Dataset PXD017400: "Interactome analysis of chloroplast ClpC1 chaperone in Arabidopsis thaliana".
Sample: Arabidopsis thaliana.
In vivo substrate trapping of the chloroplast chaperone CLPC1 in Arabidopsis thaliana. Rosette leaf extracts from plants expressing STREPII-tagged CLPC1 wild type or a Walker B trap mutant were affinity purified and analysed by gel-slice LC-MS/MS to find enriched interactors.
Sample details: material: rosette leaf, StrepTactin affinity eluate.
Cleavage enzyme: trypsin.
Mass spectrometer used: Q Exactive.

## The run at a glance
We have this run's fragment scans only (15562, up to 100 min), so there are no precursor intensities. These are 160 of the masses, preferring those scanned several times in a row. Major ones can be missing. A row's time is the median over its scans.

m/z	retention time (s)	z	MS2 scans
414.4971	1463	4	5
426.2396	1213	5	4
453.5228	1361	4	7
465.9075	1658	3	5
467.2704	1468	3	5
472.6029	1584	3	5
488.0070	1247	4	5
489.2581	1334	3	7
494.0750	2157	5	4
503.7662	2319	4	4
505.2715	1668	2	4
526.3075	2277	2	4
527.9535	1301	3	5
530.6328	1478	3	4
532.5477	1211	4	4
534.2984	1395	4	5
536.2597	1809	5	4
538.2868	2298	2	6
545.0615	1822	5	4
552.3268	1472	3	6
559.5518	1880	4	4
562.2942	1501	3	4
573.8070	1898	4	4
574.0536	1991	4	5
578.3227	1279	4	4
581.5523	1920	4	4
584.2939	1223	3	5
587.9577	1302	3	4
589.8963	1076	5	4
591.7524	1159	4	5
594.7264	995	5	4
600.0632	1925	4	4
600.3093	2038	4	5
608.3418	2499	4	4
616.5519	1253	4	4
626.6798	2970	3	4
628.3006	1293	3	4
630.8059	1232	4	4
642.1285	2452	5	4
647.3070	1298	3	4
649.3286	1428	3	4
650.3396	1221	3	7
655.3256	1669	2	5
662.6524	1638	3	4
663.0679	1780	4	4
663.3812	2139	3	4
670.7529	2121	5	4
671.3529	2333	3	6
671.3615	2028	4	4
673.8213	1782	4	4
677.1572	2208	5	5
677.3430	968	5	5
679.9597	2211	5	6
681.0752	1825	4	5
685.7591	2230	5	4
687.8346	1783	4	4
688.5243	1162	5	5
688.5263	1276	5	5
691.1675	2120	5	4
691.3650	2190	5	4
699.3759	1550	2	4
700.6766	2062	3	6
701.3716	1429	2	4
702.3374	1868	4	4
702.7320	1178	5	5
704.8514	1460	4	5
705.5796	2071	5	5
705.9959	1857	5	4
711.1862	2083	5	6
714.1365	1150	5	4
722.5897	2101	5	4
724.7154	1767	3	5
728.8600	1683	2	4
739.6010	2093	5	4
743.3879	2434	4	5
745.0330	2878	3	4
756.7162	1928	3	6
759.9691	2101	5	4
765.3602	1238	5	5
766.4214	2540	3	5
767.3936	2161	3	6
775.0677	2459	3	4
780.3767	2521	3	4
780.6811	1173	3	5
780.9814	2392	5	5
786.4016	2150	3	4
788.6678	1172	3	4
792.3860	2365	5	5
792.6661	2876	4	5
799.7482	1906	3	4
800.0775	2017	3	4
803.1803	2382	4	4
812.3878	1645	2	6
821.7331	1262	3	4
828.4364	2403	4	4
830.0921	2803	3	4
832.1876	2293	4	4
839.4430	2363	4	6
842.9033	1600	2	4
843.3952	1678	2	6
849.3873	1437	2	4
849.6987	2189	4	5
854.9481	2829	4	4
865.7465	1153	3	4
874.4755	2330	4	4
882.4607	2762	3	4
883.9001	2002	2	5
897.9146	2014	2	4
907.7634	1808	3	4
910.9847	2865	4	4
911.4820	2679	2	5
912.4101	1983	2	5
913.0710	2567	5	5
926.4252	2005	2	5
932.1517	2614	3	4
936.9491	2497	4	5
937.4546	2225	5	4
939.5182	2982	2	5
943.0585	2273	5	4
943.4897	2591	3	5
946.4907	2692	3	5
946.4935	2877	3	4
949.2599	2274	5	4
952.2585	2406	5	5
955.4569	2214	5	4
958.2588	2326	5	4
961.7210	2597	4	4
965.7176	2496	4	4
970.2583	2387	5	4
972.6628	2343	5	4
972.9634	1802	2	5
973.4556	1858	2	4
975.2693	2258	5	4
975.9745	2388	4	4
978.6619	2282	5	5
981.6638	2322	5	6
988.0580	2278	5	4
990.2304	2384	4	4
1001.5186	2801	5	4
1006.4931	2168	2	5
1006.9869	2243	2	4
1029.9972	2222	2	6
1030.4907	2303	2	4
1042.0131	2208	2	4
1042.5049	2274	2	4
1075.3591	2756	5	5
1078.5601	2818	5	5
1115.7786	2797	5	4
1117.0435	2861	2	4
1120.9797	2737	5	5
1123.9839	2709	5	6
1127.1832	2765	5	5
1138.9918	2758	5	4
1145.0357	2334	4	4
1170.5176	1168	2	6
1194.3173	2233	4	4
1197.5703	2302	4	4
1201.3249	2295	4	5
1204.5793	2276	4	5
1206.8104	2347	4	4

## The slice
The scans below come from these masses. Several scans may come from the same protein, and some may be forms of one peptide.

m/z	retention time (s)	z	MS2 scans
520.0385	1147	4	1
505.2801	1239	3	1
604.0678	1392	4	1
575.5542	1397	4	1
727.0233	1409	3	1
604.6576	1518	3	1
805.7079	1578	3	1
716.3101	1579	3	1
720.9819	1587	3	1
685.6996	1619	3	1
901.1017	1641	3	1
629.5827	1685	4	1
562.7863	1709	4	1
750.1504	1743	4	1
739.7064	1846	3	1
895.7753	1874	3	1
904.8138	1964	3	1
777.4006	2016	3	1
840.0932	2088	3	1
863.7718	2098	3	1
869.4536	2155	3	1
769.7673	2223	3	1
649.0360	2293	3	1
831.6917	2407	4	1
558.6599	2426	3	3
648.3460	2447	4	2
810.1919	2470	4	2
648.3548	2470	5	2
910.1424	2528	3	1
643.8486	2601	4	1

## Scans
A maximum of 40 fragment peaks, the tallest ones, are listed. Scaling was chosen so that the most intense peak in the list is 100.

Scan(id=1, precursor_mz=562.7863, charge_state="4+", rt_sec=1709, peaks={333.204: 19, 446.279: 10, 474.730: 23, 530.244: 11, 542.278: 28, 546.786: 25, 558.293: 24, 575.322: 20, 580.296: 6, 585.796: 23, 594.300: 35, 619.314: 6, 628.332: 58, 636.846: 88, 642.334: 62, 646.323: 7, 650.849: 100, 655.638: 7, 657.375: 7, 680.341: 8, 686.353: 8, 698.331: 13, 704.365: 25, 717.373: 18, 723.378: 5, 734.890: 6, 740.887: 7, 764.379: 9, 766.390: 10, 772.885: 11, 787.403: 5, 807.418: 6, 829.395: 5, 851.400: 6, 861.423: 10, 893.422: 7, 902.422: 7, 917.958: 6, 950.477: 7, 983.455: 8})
Hits:
  QFRDVAQERGIPM[Oxidation]EELWK [90%]
Protein: Small ribosomal subunit protein uS5c (rps5, P93014)
Peak annotations: 446.279 = y3; 575.322 = y4; 704.365 = y5; 851.400 = y6; 474.730 = y7++; 766.390 = y12++; 646.323 = b5; 717.373 = b6; 594.300 = b10++; 650.849 = b11++; 772.885 = b13++; 686.353 = y5-H2O; 787.403 = y6-CH4SO; 530.244 = b4-NH3; 628.332 = b5-H2O; 585.796 = b10-NH3++; 642.334 = b11-NH3++; 764.379 = b13-NH3++; 893.422 = b15-NH3++; 546.786 = parent-CH4SO++++; 558.293 = parent-H2O++++

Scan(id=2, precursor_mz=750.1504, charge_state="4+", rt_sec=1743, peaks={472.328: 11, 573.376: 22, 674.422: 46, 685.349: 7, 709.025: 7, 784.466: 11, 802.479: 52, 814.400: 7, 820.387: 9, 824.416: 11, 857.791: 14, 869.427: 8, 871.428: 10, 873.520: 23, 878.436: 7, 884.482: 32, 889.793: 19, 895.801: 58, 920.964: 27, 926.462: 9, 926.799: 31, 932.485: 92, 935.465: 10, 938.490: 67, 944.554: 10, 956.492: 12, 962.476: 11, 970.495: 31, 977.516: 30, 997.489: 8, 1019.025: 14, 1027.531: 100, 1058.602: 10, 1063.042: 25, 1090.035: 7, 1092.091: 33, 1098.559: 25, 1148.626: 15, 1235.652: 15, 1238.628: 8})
Hits:
  ALQNTC[Propionamide]LKTWGGRPENVNAAQTTLLAR [85%]
Protein: Fructose-bisphosphate aldolase 2, chloroplastic (FBA2, Q944G9)
Peak annotations: 472.328 = y4; 573.376 = y5; 674.422 = y6; 802.479 = y7; 873.520 = y8; 944.554 = y9; 1058.602 = y10; 884.482 = y17++; 977.516 = y18++; 1092.091 = y20++; 1148.626 = y21++; 1235.652 = y22++; 857.791 = y23+++; 895.801 = y24+++; 938.490 = y25+++; 920.964 = b16++; 970.495 = b17++; 1027.531 = b18++; 685.349 = b18+++; 1063.042 = b19++; 709.025 = b19+++; 1098.559 = b20++; 784.466 = y7-H2O; 1019.025 = y19-H2O++; 1090.035 = b20-NH3++

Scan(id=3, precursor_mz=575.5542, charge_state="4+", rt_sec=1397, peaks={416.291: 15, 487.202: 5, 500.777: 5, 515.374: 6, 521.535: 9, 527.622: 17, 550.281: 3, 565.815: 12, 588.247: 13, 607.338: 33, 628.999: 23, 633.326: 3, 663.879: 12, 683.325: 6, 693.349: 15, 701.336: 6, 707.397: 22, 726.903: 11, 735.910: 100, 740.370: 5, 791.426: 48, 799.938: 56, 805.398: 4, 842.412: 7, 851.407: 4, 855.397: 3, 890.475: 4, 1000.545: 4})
Hits:
  TPQC[Carbamidomethyl]TIQGSIGRPGDDTVLKR [99%]
Protein: Glutamyl-tRNA reductase-binding protein, chloroplastic (GLUTRBP, Q9LU39)
Peak annotations: 515.374 = y4; 1000.545 = y9; 500.777 = y9++; 607.338 = y11++; 663.879 = y12++; 707.397 = y13++; 735.910 = y14++; 799.938 = y15++; 487.202 = b4; 588.247 = b5; 701.336 = b6; 726.903 = y14-H2O++; 791.426 = y15-NH3++; 683.325 = b6-H2O

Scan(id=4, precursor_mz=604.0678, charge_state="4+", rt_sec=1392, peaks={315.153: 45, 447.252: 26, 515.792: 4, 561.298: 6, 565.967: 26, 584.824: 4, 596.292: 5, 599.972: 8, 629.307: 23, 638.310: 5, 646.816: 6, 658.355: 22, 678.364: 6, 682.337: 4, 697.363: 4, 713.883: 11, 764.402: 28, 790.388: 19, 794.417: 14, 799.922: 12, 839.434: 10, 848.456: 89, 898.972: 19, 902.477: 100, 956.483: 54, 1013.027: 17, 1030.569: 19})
Hits:
  VSTTLDTPATASTHKPFPAEVSR [99%]
Protein: Glutamyl-tRNA reductase-binding protein, chloroplastic (GLUTRBP, Q9LU39)
Peak annotations: 561.298 = y5; 658.355 = y6; 902.477 = y8; 1030.569 = y9; 515.792 = y9++; 678.364 = y12++; 713.883 = y13++; 764.402 = y14++; 799.922 = y15++; 848.456 = y16++; 565.967 = y16+++; 898.972 = y17++; 956.483 = y18++; 1013.027 = y19++; 839.434 = y16-H2O++

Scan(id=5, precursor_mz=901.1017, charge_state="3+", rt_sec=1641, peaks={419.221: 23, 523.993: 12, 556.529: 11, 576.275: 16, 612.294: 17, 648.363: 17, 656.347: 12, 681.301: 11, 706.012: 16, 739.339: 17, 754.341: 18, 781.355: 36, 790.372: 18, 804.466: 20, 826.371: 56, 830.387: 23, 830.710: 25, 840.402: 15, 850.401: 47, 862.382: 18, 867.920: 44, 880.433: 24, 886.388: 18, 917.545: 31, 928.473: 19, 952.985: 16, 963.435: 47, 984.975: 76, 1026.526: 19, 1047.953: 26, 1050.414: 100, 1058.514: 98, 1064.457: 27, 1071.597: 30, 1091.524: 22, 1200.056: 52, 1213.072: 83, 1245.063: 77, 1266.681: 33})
Hits:
  VLDEEFGIVKGTM[Oxidation]TTTHSYTGDQR [90%]
Protein: Glyceraldehyde-3-phosphate dehydrogenase GAPB, chloroplastic (GAPB, P25857)
Peak annotations: 576.275 = y5; 739.339 = y6; 826.371 = y7; 963.435 = y8; 1064.457 = y9; 850.401 = y15++; 984.975 = y18++; 1058.514 = y19++; 1245.063 = y22++; 830.387 = y22+++; 790.372 = b7; 1200.056 = b22++; 952.985 = y18-CH4SO++; 1213.072 = y22-CH4SO++

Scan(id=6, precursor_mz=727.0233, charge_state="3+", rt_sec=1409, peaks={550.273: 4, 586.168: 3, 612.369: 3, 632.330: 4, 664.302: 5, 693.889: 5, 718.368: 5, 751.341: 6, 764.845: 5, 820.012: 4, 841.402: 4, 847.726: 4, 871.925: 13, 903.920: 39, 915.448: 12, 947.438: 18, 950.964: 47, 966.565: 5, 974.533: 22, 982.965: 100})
Hits:
  TIASPGRGILAM[Oxidation]DESNATC[Propionamide]GK [35%]
Protein: Fructose-bisphosphate aldolase 2, chloroplastic (FBA2, Q944G9), if the peptide is right
Peak annotations: 550.273 = y5; 664.302 = y6; 751.341 = y7; 903.920 = y17++; 947.438 = y18++; 982.965 = y19++; 966.565 = b10; 871.925 = y17-CH4SO++; 950.964 = y19-CH4SO++

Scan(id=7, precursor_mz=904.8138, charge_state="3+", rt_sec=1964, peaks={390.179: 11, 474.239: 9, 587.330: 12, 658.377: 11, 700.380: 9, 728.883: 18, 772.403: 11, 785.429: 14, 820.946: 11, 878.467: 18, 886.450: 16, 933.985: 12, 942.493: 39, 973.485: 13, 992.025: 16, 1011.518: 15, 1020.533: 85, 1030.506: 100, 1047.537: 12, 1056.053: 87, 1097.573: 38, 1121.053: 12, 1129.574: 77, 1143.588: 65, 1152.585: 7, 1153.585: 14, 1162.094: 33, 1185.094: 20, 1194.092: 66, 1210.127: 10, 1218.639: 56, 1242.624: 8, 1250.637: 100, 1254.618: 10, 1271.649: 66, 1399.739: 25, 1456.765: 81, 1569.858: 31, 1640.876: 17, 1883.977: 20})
Hits:
  IVLEM[Oxidation]AGVENALGKQLGSNNALNNAR [99%]
Protein: Small ribosomal subunit protein uS5c (rps5, P93014)
Peak annotations: 474.239 = y4; 587.330 = y5; 772.403 = y7; 886.450 = y8; 973.485 = y9; 1030.506 = y10; 1271.649 = y12; 1399.739 = y13; 700.380 = y13++; 1456.765 = y14; 728.883 = y14++; 1640.876 = y16; 820.946 = y16++; 1883.977 = y18; 942.493 = y18++; 992.025 = y19++; 1020.533 = y20++; 1056.053 = y21++; 1129.574 = y22++; 1194.092 = y23++; 1250.637 = y24++; 1143.588 = b11; 785.429 = b15++; 1254.618 = y12-NH3; 933.985 = y18-NH3++; 1011.518 = y20-H2O++; 1047.537 = y21-NH3++; 1097.573 = y22-CH4SO++; 1121.053 = y22-NH3++; 1162.094 = y23-CH4SO++; 1185.094 = y23-H2O++; 1218.639 = y24-CH4SO++

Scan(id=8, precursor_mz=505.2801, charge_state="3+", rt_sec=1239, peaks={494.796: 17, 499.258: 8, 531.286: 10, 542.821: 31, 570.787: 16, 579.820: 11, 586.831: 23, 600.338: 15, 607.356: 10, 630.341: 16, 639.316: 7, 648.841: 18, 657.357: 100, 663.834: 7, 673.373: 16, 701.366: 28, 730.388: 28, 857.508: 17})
Hits:
  SLNDAGVKVVESPAK [99%]
Protein: Succinate--CoA ligase [ADP-forming] subunit alpha-1, mitochondrial (At5g08300, P68209)
Peak annotations: 531.286 = y5; 630.341 = y6; 857.508 = y8; 542.821 = y11++; 600.338 = y12++; 657.357 = y13++; 648.841 = b13++; 639.316 = b7-H2O

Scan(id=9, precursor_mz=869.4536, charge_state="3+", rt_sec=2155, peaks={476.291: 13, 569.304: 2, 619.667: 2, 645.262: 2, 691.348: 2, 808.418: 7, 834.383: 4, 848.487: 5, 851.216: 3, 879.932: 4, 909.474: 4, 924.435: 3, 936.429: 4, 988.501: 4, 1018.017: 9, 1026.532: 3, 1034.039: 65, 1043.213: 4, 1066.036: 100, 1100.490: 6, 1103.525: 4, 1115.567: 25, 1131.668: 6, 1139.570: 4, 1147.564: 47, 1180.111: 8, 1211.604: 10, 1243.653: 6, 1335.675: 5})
Hits:
  AIKYPSEHRDVDSLM[Oxidation]SFVNLLR [90%]
Protein: 5'-adenylylsulfate reductase 2, chloroplastic (APR2, P92981)
Peak annotations: 848.487 = y7; 909.474 = y15++; 1066.036 = y18++; 1147.564 = y19++; 1211.604 = y20++; 476.291 = b4; 879.932 = b15++; 1103.525 = b19++; 1034.039 = y18-CH4SO++; 1115.567 = y19-CH4SO++

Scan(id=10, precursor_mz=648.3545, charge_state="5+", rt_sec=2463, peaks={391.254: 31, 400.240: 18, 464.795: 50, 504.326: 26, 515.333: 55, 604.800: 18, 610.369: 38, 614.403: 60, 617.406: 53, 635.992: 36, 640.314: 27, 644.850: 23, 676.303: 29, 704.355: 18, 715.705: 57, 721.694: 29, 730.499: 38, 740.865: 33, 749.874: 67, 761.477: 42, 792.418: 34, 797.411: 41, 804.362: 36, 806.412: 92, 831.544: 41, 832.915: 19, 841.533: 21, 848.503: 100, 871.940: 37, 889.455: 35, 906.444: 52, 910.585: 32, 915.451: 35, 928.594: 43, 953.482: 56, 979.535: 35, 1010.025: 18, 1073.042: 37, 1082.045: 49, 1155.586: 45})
Hits:
  FRADGEQKEFAKQELQLGSFPTILLFPK [99%]
Protein: 5'-adenylylsulfate reductase 2, chloroplastic (APR2, P92981)
Peak annotations: 504.326 = y4; 617.406 = y5; 730.499 = y6; 831.544 = y7; 928.594 = y8; 464.795 = y8++; 610.369 = y11++; 676.303 = b6; 804.362 = b7; 604.800 = b10++; 640.314 = b11++; 704.355 = b12++; 832.915 = b14++; 889.455 = b15++; 953.482 = b16++; 635.992 = b16+++; 1010.025 = b17++; 1082.045 = b19++; 721.694 = b19+++; 1155.586 = b20++; 910.585 = y8-H2O; 915.451 = b8-NH3; 1073.042 = b19-H2O++
Probable second peptide in the scan: AIKYPSEHRDVDSLMSFVNLLR (4+, m/z 648.35): 515.333 = y4; 614.403 = y5; 761.477 = y6; 848.503 = y7

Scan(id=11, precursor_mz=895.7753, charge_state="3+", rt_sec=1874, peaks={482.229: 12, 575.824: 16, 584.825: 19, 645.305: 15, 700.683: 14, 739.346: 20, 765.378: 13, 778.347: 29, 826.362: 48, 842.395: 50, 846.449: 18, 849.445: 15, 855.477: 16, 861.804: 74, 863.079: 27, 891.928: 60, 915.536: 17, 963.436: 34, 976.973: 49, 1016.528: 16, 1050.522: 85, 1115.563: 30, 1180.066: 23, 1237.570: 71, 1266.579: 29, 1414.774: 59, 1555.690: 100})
Relative to scan 5, this peptide measures about 15.98 Da lighter. Recurring here: that scan's y6, y7 and y8. Moved by the same mass, divided by the ion's charge: that scan's y15++ to 842.395, y18++ to 976.973, y19++ to 1050.522.
Hits:
  VLDEEFGIVKGTMTTTHSYTGDQR [90%]
Protein: Glyceraldehyde-3-phosphate dehydrogenase GAPB, chloroplastic (GAPB, P25857)
Peak annotations: 739.346 = y6; 826.362 = y7; 963.436 = y8; 482.229 = y8++; 1266.579 = y11; 1555.690 = y14; 778.347 = y14++; 842.395 = y15++; 891.928 = y16++; 976.973 = y18++; 1050.522 = y19++

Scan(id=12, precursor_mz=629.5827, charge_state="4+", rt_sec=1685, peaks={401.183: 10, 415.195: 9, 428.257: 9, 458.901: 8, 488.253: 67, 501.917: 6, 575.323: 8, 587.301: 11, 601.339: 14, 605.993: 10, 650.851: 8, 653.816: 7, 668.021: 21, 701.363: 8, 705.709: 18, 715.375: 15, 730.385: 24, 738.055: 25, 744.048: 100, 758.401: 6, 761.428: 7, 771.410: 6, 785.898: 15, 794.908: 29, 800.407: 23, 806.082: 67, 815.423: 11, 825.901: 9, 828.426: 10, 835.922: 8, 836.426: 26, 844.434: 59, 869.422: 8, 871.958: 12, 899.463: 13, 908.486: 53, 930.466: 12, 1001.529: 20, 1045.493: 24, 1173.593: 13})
Hits:
  VWDLWKVEGTKKDNTNLPSER [99%]
Protein: ATP-dependent Clp protease proteolytic subunit 3, chloroplastic (CLPP3, Q9SXJ6)
Peak annotations: 488.253 = y4; 601.339 = y5; 715.375 = y6; 930.466 = y8; 1045.493 = y9; 1173.593 = y10; 587.301 = y10++; 730.385 = y13++; 794.908 = y14++; 844.434 = y15++; 908.486 = y16++; 605.993 = y16+++; 1001.529 = y17++; 668.021 = y17+++; 705.709 = y18+++; 744.048 = y19+++; 806.082 = y20+++; 401.183 = b3; 738.055 = b19+++; 785.898 = y14-H2O++; 835.922 = y15-NH3++

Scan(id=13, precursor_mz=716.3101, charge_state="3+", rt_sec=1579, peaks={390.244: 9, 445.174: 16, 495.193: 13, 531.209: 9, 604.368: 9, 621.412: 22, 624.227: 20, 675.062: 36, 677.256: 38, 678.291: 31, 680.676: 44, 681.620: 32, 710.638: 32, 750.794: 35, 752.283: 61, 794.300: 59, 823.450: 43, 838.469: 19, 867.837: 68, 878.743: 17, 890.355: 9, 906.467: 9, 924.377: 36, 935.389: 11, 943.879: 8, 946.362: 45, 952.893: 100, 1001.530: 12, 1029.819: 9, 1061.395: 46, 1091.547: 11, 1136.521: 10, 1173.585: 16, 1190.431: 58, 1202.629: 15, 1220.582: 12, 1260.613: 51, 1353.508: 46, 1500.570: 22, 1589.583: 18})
Hits:
  NKGLFSFYEDGHQEC[Carbamidomethyl]C[Carbamidomethyl]R [99%]
Protein: 5'-adenylylsulfate reductase 2, chloroplastic (APR2, P92981) (or a close relative)
Peak annotations: 624.227 = y4; 752.283 = y5; 445.174 = y6++; 946.362 = y7; 1061.395 = y8; 1190.431 = y9; 1353.508 = y10; 677.256 = y10++; 1500.570 = y11; 750.794 = y11++; 794.300 = y12++; 867.837 = y13++; 924.377 = y14++; 952.893 = y15++; 678.291 = y16+++; 943.879 = y15-H2O++; 710.638 = parent-NH3+++

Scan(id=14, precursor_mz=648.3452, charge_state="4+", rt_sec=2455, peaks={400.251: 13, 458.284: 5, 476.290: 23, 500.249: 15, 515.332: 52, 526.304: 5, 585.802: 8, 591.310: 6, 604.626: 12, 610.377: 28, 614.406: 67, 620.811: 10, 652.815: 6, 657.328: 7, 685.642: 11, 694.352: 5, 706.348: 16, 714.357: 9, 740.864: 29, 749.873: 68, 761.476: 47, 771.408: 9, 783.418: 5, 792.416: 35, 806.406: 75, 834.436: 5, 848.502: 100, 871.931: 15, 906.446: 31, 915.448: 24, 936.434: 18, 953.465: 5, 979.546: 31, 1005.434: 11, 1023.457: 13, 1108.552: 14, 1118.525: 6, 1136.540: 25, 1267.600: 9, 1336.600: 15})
Compared with scan 9, the neutral mass is about 15.99 Da lighter. Recurring here: that scan's b4 and y7. Shifted by that mass, divided by the ion's charge: scan 9's b15++ to 871.931.
Hits:
  AIKYPSEHRDVDSLMSFVNLLR [90%]
Protein: 5'-adenylylsulfate reductase 2, chloroplastic (APR2, P92981)
Peak annotations: 515.332 = y4; 614.406 = y5; 761.476 = y6; 848.502 = y7; 979.546 = y8; 476.290 = b4; 706.348 = b12++; 749.873 = b13++; 500.249 = b13+++; 806.406 = b14++; 871.931 = b15++; 915.448 = b16++; 458.284 = b4-H2O; 771.408 = b7-H2O; 740.864 = b13-H2O++; 906.446 = b16-H2O++

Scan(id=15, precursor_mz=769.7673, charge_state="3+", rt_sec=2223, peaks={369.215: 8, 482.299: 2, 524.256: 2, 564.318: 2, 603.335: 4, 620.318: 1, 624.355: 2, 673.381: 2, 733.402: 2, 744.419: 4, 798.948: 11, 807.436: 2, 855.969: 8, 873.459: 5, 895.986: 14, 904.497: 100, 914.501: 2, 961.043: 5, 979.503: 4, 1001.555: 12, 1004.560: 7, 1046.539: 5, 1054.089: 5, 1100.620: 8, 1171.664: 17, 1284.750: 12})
Hits:
  TVVSIPNGPSALAVKEAAWGLAR [99%]
Protein: Fructose-bisphosphate aldolase 2, chloroplastic (FBA2, Q944G9) (or a close relative)
Peak annotations: 673.381 = y6; 744.419 = y7; 873.459 = y8; 1001.555 = y9; 1100.620 = y10; 1171.664 = y11; 1284.750 = y12; 798.948 = y16++; 855.969 = y17++; 904.497 = y18++; 961.043 = y19++; 1004.560 = y20++; 1054.089 = y21++; 895.986 = y18-NH3++; 369.215 = b4-H2O; 482.299 = b5-H2O

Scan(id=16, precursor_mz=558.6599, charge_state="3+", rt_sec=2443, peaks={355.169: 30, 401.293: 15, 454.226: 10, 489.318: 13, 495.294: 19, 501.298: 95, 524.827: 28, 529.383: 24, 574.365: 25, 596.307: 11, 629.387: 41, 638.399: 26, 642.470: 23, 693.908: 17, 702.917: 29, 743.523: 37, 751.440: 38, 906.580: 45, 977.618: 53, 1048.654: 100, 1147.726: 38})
Hits:
  ATPEQVAAYTLKLLR [99%]
Protein: Fructose-bisphosphate aldolase 2, chloroplastic (FBA2, Q944G9)
Peak annotations: 401.293 = y3; 529.383 = y4; 642.470 = y5; 743.523 = y6; 906.580 = y7; 977.618 = y8; 489.318 = y8++; 1048.654 = y9; 524.827 = y9++; 1147.726 = y10; 574.365 = y10++; 638.399 = y11++; 702.917 = y12++; 751.440 = y13++; 501.298 = y13+++; 629.387 = y11-H2O++; 693.908 = y12-H2O++; 596.307 = internal PEQVAA

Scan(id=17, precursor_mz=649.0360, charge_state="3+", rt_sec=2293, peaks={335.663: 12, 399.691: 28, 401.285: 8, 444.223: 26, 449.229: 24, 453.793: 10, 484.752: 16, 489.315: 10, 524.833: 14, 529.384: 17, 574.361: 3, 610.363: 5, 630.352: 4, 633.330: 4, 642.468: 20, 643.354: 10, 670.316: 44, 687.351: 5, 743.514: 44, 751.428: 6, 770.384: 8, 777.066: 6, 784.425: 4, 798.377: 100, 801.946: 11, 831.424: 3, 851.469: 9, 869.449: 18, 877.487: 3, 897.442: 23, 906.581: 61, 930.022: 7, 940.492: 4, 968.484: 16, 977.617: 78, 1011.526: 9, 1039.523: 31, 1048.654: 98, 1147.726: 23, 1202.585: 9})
Compared with scan 16, this peptide measures about 271.13 Da heavier. Recurring here: scan 16's y6, y7, y8, y8++, y9, y9++, y10 and y10++.
Hits:
  DRATPEQVAAYTLKLLR [99%]
Protein: Fructose-bisphosphate aldolase 2, chloroplastic (FBA2, Q944G9)
Peak annotations: 401.285 = y3; 529.384 = y4; 642.468 = y5; 743.514 = y6; 906.581 = y7; 453.793 = y7++; 977.617 = y8; 489.315 = y8++; 1048.654 = y9; 524.833 = y9++; 1147.726 = y10; 574.361 = y10++; 444.223 = b4; 670.316 = b6; 335.663 = b6++; 798.377 = b7; 399.691 = b7++; 897.442 = b8; 449.229 = b8++; 968.484 = b9; 484.752 = b9++; 1039.523 = b10; 1202.585 = b11; 877.487 = b16-NH3++; 770.384 = a7; 869.449 = a8; 940.492 = a9; 1011.526 = a10; 643.354 = parent-NH3+++

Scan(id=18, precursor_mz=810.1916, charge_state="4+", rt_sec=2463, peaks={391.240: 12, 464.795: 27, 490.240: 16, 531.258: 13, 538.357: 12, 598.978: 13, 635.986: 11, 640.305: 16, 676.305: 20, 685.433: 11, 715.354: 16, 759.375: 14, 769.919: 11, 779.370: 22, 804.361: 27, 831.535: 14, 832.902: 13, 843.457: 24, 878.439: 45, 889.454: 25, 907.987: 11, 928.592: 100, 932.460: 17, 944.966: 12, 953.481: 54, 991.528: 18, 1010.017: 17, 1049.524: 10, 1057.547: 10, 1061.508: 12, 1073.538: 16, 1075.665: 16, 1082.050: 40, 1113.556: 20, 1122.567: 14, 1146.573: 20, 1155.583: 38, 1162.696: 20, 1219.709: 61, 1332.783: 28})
The same neutral mass as scan 10, at another charge and at about the same time. Shared peaks include scan 10's b16++, b16+++, b17++, b19++, b20++, y7, y8 and y8++.
Hits:
  FRADGEQKEFAKQELQLGSFPTILLFPK [99%]
Protein: 5'-adenylylsulfate reductase 2, chloroplastic (APR2, P92981)
Peak annotations: 391.240 = y3; 831.535 = y7; 928.592 = y8; 464.795 = y8++; 1075.665 = y9; 1162.696 = y10; 1219.709 = y11; 1332.783 = y12; 490.240 = b4; 676.305 = b6; 804.361 = b7; 932.460 = b8; 1061.508 = b9; 531.258 = b9++; 640.305 = b11++; 832.902 = b14++; 889.454 = b15++; 953.481 = b16++; 635.986 = b16+++; 1010.017 = b17++; 1082.050 = b19++; 1155.583 = b20++; 759.375 = b13-H2O++; 944.966 = b16-NH3++; 1073.538 = b19-NH3++; 1146.573 = b20-H2O++; 538.357 = internal PTILL; 685.433 = internal PTILLF

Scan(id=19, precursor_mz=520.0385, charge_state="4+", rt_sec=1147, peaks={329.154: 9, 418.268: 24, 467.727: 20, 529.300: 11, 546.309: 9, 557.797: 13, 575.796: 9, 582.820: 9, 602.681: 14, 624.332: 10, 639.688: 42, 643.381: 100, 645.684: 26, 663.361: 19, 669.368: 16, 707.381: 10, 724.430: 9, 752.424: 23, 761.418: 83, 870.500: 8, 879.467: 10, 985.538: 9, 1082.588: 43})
Hits:
  AAEGVKPVDKPDVQPQLGTK [99%]
Protein: Nucleic acid-binding, OB-fold-like protein (At2g40660, Q93VB0)
Peak annotations: 418.268 = y4; 643.381 = y6; 870.500 = y8; 985.538 = y9; 1082.588 = y10; 663.361 = y12++; 761.418 = y14++; 602.681 = y17+++; 645.684 = y18+++; 669.368 = y19+++; 752.424 = b8; 529.300 = y5-NH3

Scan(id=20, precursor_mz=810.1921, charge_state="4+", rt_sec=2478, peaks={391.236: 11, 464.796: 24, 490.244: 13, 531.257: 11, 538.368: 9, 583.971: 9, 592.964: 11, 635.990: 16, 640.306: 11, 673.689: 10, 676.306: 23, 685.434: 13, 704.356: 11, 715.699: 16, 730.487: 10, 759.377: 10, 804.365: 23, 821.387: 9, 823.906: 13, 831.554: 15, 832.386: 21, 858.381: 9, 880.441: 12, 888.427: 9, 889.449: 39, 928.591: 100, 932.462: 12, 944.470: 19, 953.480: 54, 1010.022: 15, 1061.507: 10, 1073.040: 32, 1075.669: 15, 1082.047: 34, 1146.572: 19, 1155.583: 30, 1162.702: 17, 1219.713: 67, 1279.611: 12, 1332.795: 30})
Same precursor as scan 18 and at about the same time. The peaks in common include that scan's b20++, y3, y8, y8++, y9, y10, y11 and y12.
Hits:
  FRADGEQKEFAKQELQLGSFPTILLFPK [99%]
Protein: 5'-adenylylsulfate reductase 2, chloroplastic (APR2, P92981)
Peak annotations: 391.236 = y3; 730.487 = y6; 928.591 = y8; 464.796 = y8++; 1075.669 = y9; 1162.702 = y10; 1219.713 = y11; 1332.795 = y12; 490.244 = b4; 676.306 = b6; 804.365 = b7; 932.462 = b8; 1061.507 = b9; 531.257 = b9++; 1279.611 = b11; 640.306 = b11++; 704.356 = b12++; 889.449 = b15++; 953.480 = b16++; 635.990 = b16+++; 1010.022 = b17++; 673.689 = b17+++; 1082.047 = b19++; 1155.583 = b20++; 759.377 = b13-H2O++; 823.906 = b14-H2O++; 880.441 = b15-H2O++; 944.470 = b16-H2O++; 1073.040 = b19-H2O++; 1146.572 = b20-H2O++; 685.434 = internal PTILLF

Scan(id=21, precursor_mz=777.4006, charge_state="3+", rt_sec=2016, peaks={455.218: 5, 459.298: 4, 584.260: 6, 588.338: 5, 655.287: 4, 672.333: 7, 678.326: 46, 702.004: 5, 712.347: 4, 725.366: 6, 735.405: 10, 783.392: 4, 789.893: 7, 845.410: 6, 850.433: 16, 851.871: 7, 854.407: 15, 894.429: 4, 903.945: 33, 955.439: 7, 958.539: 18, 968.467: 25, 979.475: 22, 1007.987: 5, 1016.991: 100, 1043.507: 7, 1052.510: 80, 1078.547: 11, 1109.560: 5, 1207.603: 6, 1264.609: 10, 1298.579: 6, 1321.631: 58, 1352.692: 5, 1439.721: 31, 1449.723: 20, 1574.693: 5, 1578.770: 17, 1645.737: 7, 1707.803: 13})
Hits:
  LIAPEVEEKGGEVEDFEQLAK [99%]
Protein: 5'-adenylylsulfate reductase 2, chloroplastic (APR2, P92981)
Peak annotations: 459.298 = y4; 588.338 = y5; 735.405 = y6; 850.433 = y7; 979.475 = y8; 1078.547 = y9; 1264.609 = y11; 1321.631 = y12; 1449.723 = y13; 725.366 = y13++; 1578.770 = y14; 789.893 = y14++; 1707.803 = y15; 854.407 = y15++; 903.945 = y16++; 968.467 = y17++; 1016.991 = y18++; 678.326 = y18+++; 1052.510 = y19++; 845.410 = y15-H2O++; 1007.987 = y18-H2O++; 1043.507 = y19-H2O++; 455.218 = internal PEVE; 584.260 = internal PEVEE

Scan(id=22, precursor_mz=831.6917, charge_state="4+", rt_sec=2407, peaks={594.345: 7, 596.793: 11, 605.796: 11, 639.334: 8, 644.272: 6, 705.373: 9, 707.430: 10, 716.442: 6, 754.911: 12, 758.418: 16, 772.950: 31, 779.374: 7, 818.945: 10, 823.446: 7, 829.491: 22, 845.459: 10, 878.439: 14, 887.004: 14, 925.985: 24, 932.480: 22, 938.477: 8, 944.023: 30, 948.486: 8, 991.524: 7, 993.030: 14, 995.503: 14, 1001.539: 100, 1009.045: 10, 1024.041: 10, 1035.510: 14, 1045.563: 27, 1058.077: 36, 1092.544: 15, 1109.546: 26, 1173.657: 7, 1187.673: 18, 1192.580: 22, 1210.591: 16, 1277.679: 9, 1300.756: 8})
Hits:
  KDQSPGTRSEIPIVQVDPVFEGLDGGVGSLVK [60%]
Protein: 5'-adenylylsulfate reductase 2, chloroplastic (APR2, P92981), if the peptide is right
Peak annotations: 716.442 = y8; 1277.679 = y13; 639.334 = y13++; 705.373 = b13++; 754.911 = b14++; 818.945 = b15++; 925.985 = b17++; 1024.041 = b19++
Probable second peptide in the scan: IITHPNFNGNTLDNDIM[Oxidation]LIKLSSPATLNSR (4+, m/z 832.19): 758.418 = y7; 823.446 = b7; 932.480 = y9; 1045.563 = y10; 1173.657 = y11

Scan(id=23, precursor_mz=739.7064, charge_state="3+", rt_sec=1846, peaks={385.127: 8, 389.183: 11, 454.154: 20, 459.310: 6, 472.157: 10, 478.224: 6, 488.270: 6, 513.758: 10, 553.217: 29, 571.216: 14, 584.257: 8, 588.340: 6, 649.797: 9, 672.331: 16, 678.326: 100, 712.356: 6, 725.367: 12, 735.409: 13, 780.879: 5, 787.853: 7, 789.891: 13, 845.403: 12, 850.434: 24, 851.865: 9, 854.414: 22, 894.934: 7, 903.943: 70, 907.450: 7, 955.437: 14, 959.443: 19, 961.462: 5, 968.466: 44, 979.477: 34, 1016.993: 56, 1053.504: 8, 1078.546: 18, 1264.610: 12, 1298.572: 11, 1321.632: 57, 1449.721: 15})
Compared with scan 21, this peptide measures about 113.08 Da lighter. Recurring here: that scan's y12, y13, y13++, y14++, y15++, y16++, y17++ and y18++.
Hits:
  IAPEVEEKGGEVEDFEQLAK [99%]
Protein: 5'-adenylylsulfate reductase 2, chloroplastic (APR2, P92981)
Peak annotations: 588.340 = y5; 735.409 = y6; 850.434 = y7; 979.477 = y8; 1078.546 = y9; 1264.610 = y11; 1321.632 = y12; 1449.721 = y13; 725.367 = y13++; 789.891 = y14++; 854.414 = y15++; 903.943 = y16++; 968.466 = y17++; 1016.993 = y18++; 961.462 = y8-H2O; 780.879 = y14-H2O++; 845.403 = y15-H2O++; 894.934 = y16-H2O++; 584.257 = internal PEVEE; 712.356 = internal PEVEEK

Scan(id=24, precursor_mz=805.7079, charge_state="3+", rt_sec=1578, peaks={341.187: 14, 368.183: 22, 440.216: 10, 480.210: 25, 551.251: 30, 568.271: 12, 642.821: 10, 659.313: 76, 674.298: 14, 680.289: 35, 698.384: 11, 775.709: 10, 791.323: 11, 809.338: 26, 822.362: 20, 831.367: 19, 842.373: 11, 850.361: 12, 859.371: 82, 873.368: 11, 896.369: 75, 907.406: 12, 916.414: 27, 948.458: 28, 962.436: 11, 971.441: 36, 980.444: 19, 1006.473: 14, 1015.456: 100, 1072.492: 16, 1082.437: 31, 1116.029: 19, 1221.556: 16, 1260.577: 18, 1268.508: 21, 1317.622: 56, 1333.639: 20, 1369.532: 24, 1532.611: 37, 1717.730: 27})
Hits: no confident match

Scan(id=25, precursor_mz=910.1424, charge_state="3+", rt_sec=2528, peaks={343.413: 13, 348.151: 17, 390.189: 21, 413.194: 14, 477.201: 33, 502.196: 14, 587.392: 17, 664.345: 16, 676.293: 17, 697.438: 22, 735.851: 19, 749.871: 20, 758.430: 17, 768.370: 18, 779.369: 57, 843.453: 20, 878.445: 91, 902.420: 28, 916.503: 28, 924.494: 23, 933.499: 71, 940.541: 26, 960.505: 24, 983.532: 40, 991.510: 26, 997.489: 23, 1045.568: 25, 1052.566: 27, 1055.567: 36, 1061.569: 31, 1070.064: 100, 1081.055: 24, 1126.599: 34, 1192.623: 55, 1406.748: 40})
Hits:
  SIM[Oxidation]ELSSVGTLSTLTHDGWPLGVGVR [90%]
Protein: Glutamyl-tRNA reductase-binding protein, chloroplastic (GLUTRBP, Q9LU39)
Peak annotations: 697.438 = y7; 940.541 = y9; 1055.567 = y10; 1192.623 = y11; 1406.748 = y13; 933.499 = y18++; 1070.064 = y21++; 1126.599 = y22++; 477.201 = b4; 924.494 = y18-H2O++; 1061.569 = y21-NH3++; 902.420 = b9-H2O

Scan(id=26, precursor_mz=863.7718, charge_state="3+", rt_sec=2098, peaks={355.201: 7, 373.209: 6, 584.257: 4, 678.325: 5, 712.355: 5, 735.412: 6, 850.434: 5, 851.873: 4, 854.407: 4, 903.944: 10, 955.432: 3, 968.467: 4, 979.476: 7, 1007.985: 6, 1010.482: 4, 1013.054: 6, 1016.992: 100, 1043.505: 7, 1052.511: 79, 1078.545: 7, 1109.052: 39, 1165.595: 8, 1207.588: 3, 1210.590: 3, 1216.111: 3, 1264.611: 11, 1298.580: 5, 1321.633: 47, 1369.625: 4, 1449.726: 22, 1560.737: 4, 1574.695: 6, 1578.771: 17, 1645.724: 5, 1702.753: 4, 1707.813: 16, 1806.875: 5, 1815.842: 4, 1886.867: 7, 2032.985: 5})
Against scan 21, this peptide measures about 259.11 Da heavier. Shared peaks include scan 21's y13, y14, y15, y15++, y16++, y17++, y18++ and y19++.
Hits:
  ASTLIAPEVEEKGGEVEDFEQLAK [99%]
Protein: 5'-adenylylsulfate reductase 2, chloroplastic (APR2, P92981)
Peak annotations: 735.412 = y6; 850.434 = y7; 979.476 = y8; 1078.545 = y9; 1207.588 = y10; 1264.611 = y11; 1321.633 = y12; 1449.726 = y13; 1578.771 = y14; 1707.813 = y15; 854.407 = y15++; 1806.875 = y16; 903.944 = y16++; 968.467 = y17++; 2032.985 = y18; 1016.992 = y18++; 1052.511 = y19++; 1109.052 = y20++; 1165.595 = y21++; 1216.111 = y22++; 373.209 = b4; 1007.985 = y18-H2O++; 1043.505 = y19-H2O++; 355.201 = b4-H2O; 584.257 = internal PEVEE; 712.355 = internal PEVEEK

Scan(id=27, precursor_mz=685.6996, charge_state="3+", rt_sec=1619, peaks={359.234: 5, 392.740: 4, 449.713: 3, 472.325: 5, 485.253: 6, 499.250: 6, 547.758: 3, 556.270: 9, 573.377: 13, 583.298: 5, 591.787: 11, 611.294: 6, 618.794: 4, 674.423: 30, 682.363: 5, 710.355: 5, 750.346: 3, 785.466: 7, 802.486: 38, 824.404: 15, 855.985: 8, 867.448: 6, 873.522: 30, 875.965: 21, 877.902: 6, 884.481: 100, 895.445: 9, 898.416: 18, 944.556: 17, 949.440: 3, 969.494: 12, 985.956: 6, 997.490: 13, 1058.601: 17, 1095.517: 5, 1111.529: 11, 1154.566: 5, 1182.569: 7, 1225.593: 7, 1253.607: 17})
Relative to scan 2, this peptide measures about 942.50 Da lighter. Recurring here: that scan's y4, y5, y6, y7, y8, y9, y10 and y17++. Moved by the same mass, divided by the ion's charge: scan 2's b16++ to 449.713 (b8++ here), b17++ to 499.250 (b9++ here), b18++ to 556.270 (b10++ here), b19++ to 591.787 (b11++ here).
Hits:
  TWGGRPENVNAAQTTLLAR [99%]
Protein: Fructose-bisphosphate aldolase 2, chloroplastic (FBA2, Q944G9)
Peak annotations: 472.325 = y4; 573.377 = y5; 674.423 = y6; 802.486 = y7; 873.522 = y8; 944.556 = y9; 1058.601 = y10; 884.481 = y17++; 898.416 = b8; 449.713 = b8++; 997.490 = b9; 499.250 = b9++; 1111.529 = b10; 556.270 = b10++; 1182.569 = b11; 591.787 = b11++; 1253.607 = b12; 785.466 = y7-NH3; 392.740 = y7-H2O++; 875.965 = y17-NH3++; 547.758 = b10-NH3++; 618.794 = b12-NH3++; 969.494 = a9

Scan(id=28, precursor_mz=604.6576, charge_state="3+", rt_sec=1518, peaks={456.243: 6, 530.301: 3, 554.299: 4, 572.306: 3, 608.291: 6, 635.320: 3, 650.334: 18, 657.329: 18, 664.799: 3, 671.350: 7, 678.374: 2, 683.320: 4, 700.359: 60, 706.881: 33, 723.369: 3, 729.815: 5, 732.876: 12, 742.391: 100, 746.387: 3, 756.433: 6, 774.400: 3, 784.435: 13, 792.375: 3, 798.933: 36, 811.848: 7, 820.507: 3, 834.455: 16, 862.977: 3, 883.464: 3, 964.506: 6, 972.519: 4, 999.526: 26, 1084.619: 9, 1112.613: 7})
Hits:
  SGAIALTRDNIPFSHGR [99%]
Protein: Lectin-like protein At1g53070 (At1g53070, Q9LNN2)
Peak annotations: 700.359 = y6; 650.334 = y11++; 706.881 = y12++; 742.391 = y13++; 798.933 = y14++; 834.455 = y15++; 862.977 = y16++; 999.526 = b10; 1112.613 = b11; 683.320 = y6-NH3; 1084.619 = a11

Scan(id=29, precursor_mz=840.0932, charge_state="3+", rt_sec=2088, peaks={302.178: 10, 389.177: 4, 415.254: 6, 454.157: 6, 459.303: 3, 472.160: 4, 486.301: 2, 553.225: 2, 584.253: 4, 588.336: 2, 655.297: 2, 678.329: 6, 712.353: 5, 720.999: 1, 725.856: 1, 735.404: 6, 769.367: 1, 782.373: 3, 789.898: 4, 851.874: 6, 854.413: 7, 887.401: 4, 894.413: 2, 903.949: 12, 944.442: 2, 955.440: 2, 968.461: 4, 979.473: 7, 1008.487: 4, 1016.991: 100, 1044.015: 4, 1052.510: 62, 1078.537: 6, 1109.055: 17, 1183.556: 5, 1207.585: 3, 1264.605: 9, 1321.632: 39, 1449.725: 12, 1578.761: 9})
Relative to scan 26, the neutral mass is about 71.04 Da lighter. Recurring here: scan 26's y13, y14, y15++, y16++, y17++, y18++, y19++ and y20++.
Hits:
  STLIAPEVEEKGGEVEDFEQLAK [99%]
Protein: 5'-adenylylsulfate reductase 2, chloroplastic (APR2, P92981)
Peak annotations: 588.336 = y5; 735.404 = y6; 979.473 = y8; 1078.537 = y9; 1207.585 = y10; 1264.605 = y11; 1321.632 = y12; 1449.725 = y13; 1578.761 = y14; 789.898 = y14++; 854.413 = y15++; 903.949 = y16++; 968.461 = y17++; 1016.991 = y18++; 1052.510 = y19++; 1109.055 = y20++; 415.254 = b4; 486.301 = b5; 1008.487 = y18-NH3++; 712.353 = b14-NH3++; 584.253 = internal PEVEE

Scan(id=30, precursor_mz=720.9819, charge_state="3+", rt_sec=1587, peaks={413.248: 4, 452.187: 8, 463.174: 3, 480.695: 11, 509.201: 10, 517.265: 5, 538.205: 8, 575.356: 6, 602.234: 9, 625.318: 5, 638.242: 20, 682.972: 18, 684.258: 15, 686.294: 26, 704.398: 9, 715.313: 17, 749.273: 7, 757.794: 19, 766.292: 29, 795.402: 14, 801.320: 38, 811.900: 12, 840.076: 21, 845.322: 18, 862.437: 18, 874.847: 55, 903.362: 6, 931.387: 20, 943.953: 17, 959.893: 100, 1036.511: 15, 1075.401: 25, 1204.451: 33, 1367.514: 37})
Compared with scan 13, this peptide measures about 14.02 Da heavier. Shifted by that mass, divided by the ion's charge: that scan's y4 to 638.242, y5 to 766.292, y6++ to 452.187, y8 to 1075.401, y9 to 1204.451.
Hits:
  NKGLFSFYEDGHQEC[Carbamidomethyl]C[Carbamidomethyl]R[Methyl] [60%]
  NKGLFSFYEDGHQE[Methyl]C[Carbamidomethyl]C[Carbamidomethyl]R [30%]
Same sequence; the site is what is uncertain.
Protein: 5'-adenylylsulfate reductase 2, chloroplastic (APR2, P92981) (or a close relative)
Peak annotations for the leading candidate: 509.201 = y3; 638.242 = y4; 766.292 = y5; 903.362 = y6; 452.187 = y6++; 480.695 = y7++; 1075.401 = y8; 538.205 = y8++; 1204.451 = y9; 1367.514 = y10; 684.258 = y10++; 757.794 = y11++; 801.320 = y12++; 874.847 = y13++; 931.387 = y14++; 959.893 = y15++; 413.248 = b4; 749.273 = y5-NH3; 715.313 = parent-NH3+++

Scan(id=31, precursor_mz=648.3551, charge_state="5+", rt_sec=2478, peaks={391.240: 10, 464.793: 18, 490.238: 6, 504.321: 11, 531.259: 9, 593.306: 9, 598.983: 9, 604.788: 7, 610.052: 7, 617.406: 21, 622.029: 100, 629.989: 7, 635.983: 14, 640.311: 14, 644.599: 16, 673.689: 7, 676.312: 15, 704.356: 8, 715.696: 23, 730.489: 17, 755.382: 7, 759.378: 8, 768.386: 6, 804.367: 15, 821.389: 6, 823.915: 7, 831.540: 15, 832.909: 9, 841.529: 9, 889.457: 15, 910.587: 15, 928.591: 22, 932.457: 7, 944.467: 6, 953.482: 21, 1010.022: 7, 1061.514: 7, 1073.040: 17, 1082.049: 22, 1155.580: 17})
The same neutral mass as scan 20, at another charge and at about the same time. The peaks in common include scan 20's b17++, b17+++, b19++, b20++, y3, y6, y8 and y8++.
Hits:
  FRADGEQKEFAKQELQLGSFPTILLFPK [99%]
Protein: 5'-adenylylsulfate reductase 2, chloroplastic (APR2, P92981)
Peak annotations: 391.240 = y3; 504.321 = y4; 617.406 = y5; 730.489 = y6; 831.540 = y7; 928.591 = y8; 464.793 = y8++; 490.238 = b4; 676.312 = b6; 804.367 = b7; 932.457 = b8; 1061.514 = b9; 531.259 = b9++; 604.788 = b10++; 640.311 = b11++; 704.356 = b12++; 768.386 = b13++; 832.909 = b14++; 889.457 = b15++; 593.306 = b15+++; 953.482 = b16++; 635.983 = b16+++; 1010.022 = b17++; 673.689 = b17+++; 1082.049 = b19++; 1155.580 = b20++; 910.587 = y8-H2O; 759.378 = b13-H2O++; 823.915 = b14-H2O++; 944.467 = b16-H2O++; 1073.040 = b19-H2O++

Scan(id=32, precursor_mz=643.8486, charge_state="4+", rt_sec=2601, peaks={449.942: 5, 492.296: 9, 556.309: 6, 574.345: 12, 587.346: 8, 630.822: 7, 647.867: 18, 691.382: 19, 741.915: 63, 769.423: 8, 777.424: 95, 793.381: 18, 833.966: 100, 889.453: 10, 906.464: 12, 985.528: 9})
Hits:
  FKDSVDTILATSFLKEFVEARR [90%]
Protein: Actin-related protein 2/3 complex subunit 2A (ARPC2A, Q8LGI3)
Peak annotations: 777.424 = y6; 574.345 = y9++; 647.867 = y10++; 691.382 = y11++; 741.915 = y12++; 793.381 = b7; 906.464 = b8; 833.966 = b15++; 556.309 = b15+++; 889.453 = y7-NH3; 630.822 = b12-H2O++

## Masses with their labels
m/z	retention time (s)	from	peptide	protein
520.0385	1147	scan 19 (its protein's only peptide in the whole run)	AAEGVKPVDKPDVQPQLGTK	Nucleic acid-binding, OB-fold-like protein (Q93VB0) (rests on one peptide)
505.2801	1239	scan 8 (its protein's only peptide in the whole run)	SLNDAGVKVVESPAK	At5g08300 (rests on one peptide)
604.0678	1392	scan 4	VSTTLDTPATASTHKPFPAEVSR	GLUTRBP
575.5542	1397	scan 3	TPQC[Carbamidomethyl]TIQGSIGRPGDDTVLKR	GLUTRBP
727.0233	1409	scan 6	TIASPGRGILAM[Oxidation]DESNATC[Propionamide]GK (only a guess)	FBA2, if the peptide is right
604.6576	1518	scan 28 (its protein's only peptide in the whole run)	SGAIALTRDNIPFSHGR	At1g53070 (rests on one peptide)
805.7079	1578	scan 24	not assigned	-
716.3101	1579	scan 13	NKGLFSFYEDGHQEC[Carbamidomethyl]C[Carbamidomethyl]R	APR2 (or a close relative)
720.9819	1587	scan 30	NKGLFSFYEDGHQEC[Carbamidomethyl]C[Carbamidomethyl]R[Methyl] (site uncertain)	APR2 (or a close relative)
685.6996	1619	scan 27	TWGGRPENVNAAQTTLLAR	FBA2
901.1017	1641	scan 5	VLDEEFGIVKGTM[Oxidation]TTTHSYTGDQR	GAPB
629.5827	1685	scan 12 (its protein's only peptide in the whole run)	VWDLWKVEGTKKDNTNLPSER	CLPP3 (rests on one peptide)
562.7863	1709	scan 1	QFRDVAQERGIPM[Oxidation]EELWK	rps5
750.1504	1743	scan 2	ALQNTC[Propionamide]LKTWGGRPENVNAAQTTLLAR	FBA2
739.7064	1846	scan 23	IAPEVEEKGGEVEDFEQLAK	APR2
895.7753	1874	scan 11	VLDEEFGIVKGTMTTTHSYTGDQR	GAPB
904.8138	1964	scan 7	IVLEM[Oxidation]AGVENALGKQLGSNNALNNAR	rps5
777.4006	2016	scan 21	LIAPEVEEKGGEVEDFEQLAK	APR2
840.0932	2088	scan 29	STLIAPEVEEKGGEVEDFEQLAK	APR2
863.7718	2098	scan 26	ASTLIAPEVEEKGGEVEDFEQLAK	APR2
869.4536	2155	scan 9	AIKYPSEHRDVDSLM[Oxidation]SFVNLLR	APR2
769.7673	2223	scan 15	TVVSIPNGPSALAVKEAAWGLAR	FBA2 (or a close relative)
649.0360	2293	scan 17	DRATPEQVAAYTLKLLR	FBA2
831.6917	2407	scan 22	KDQSPGTRSEIPIVQVDPVFEGLDGGVGSLVK (uncertain)	APR2, if the peptide is right
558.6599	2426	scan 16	ATPEQVAAYTLKLLR	FBA2
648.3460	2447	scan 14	AIKYPSEHRDVDSLMSFVNLLR	APR2
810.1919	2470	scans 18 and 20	FRADGEQKEFAKQELQLGSFPTILLFPK	APR2
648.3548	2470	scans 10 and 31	FRADGEQKEFAKQELQLGSFPTILLFPK	APR2
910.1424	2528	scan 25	SIM[Oxidation]ELSSVGTLSTLTHDGWPLGVGVR	GLUTRBP
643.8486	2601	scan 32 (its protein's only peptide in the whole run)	FKDSVDTILATSFLKEFVEARR	ARPC2A (rests on one peptide)

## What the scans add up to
- Scans 1 and 7: 2 peptides of Small ribosomal subunit protein uS5c (rps5, P93014). These scans cover residues 250-275 and 286-303 of its 303 residues.
- Scans 2, 15, 16, 17 and 27: 5 peptides of Fructose-bisphosphate aldolase 2, chloroplastic (FBA2, Q944G9). These scans cover residues 188-210, 279-295 and 340-366 of its 398 residues. 1 of the peptides could also come from a close relative. Scan 6 may belong here too.
- Scans 3, 4 and 25: 3 peptides of Glutamyl-tRNA reductase-binding protein, chloroplastic (GLUTRBP, Q9LU39). These scans cover residues 44-92 and 128-148 of its 317 residues.
- Scans 9, 10, 13, 14, 18, 20, 21, 23, 26, 29, 30 and 31: 7 peptides of 5'-adenylylsulfate reductase 2, chloroplastic (APR2, P92981). These scans cover residues 67-90, 180-196, 401-428 and 433-454 of its 454 residues. 1 of the peptides could also come from a close relative. Scan 22 may belong here too.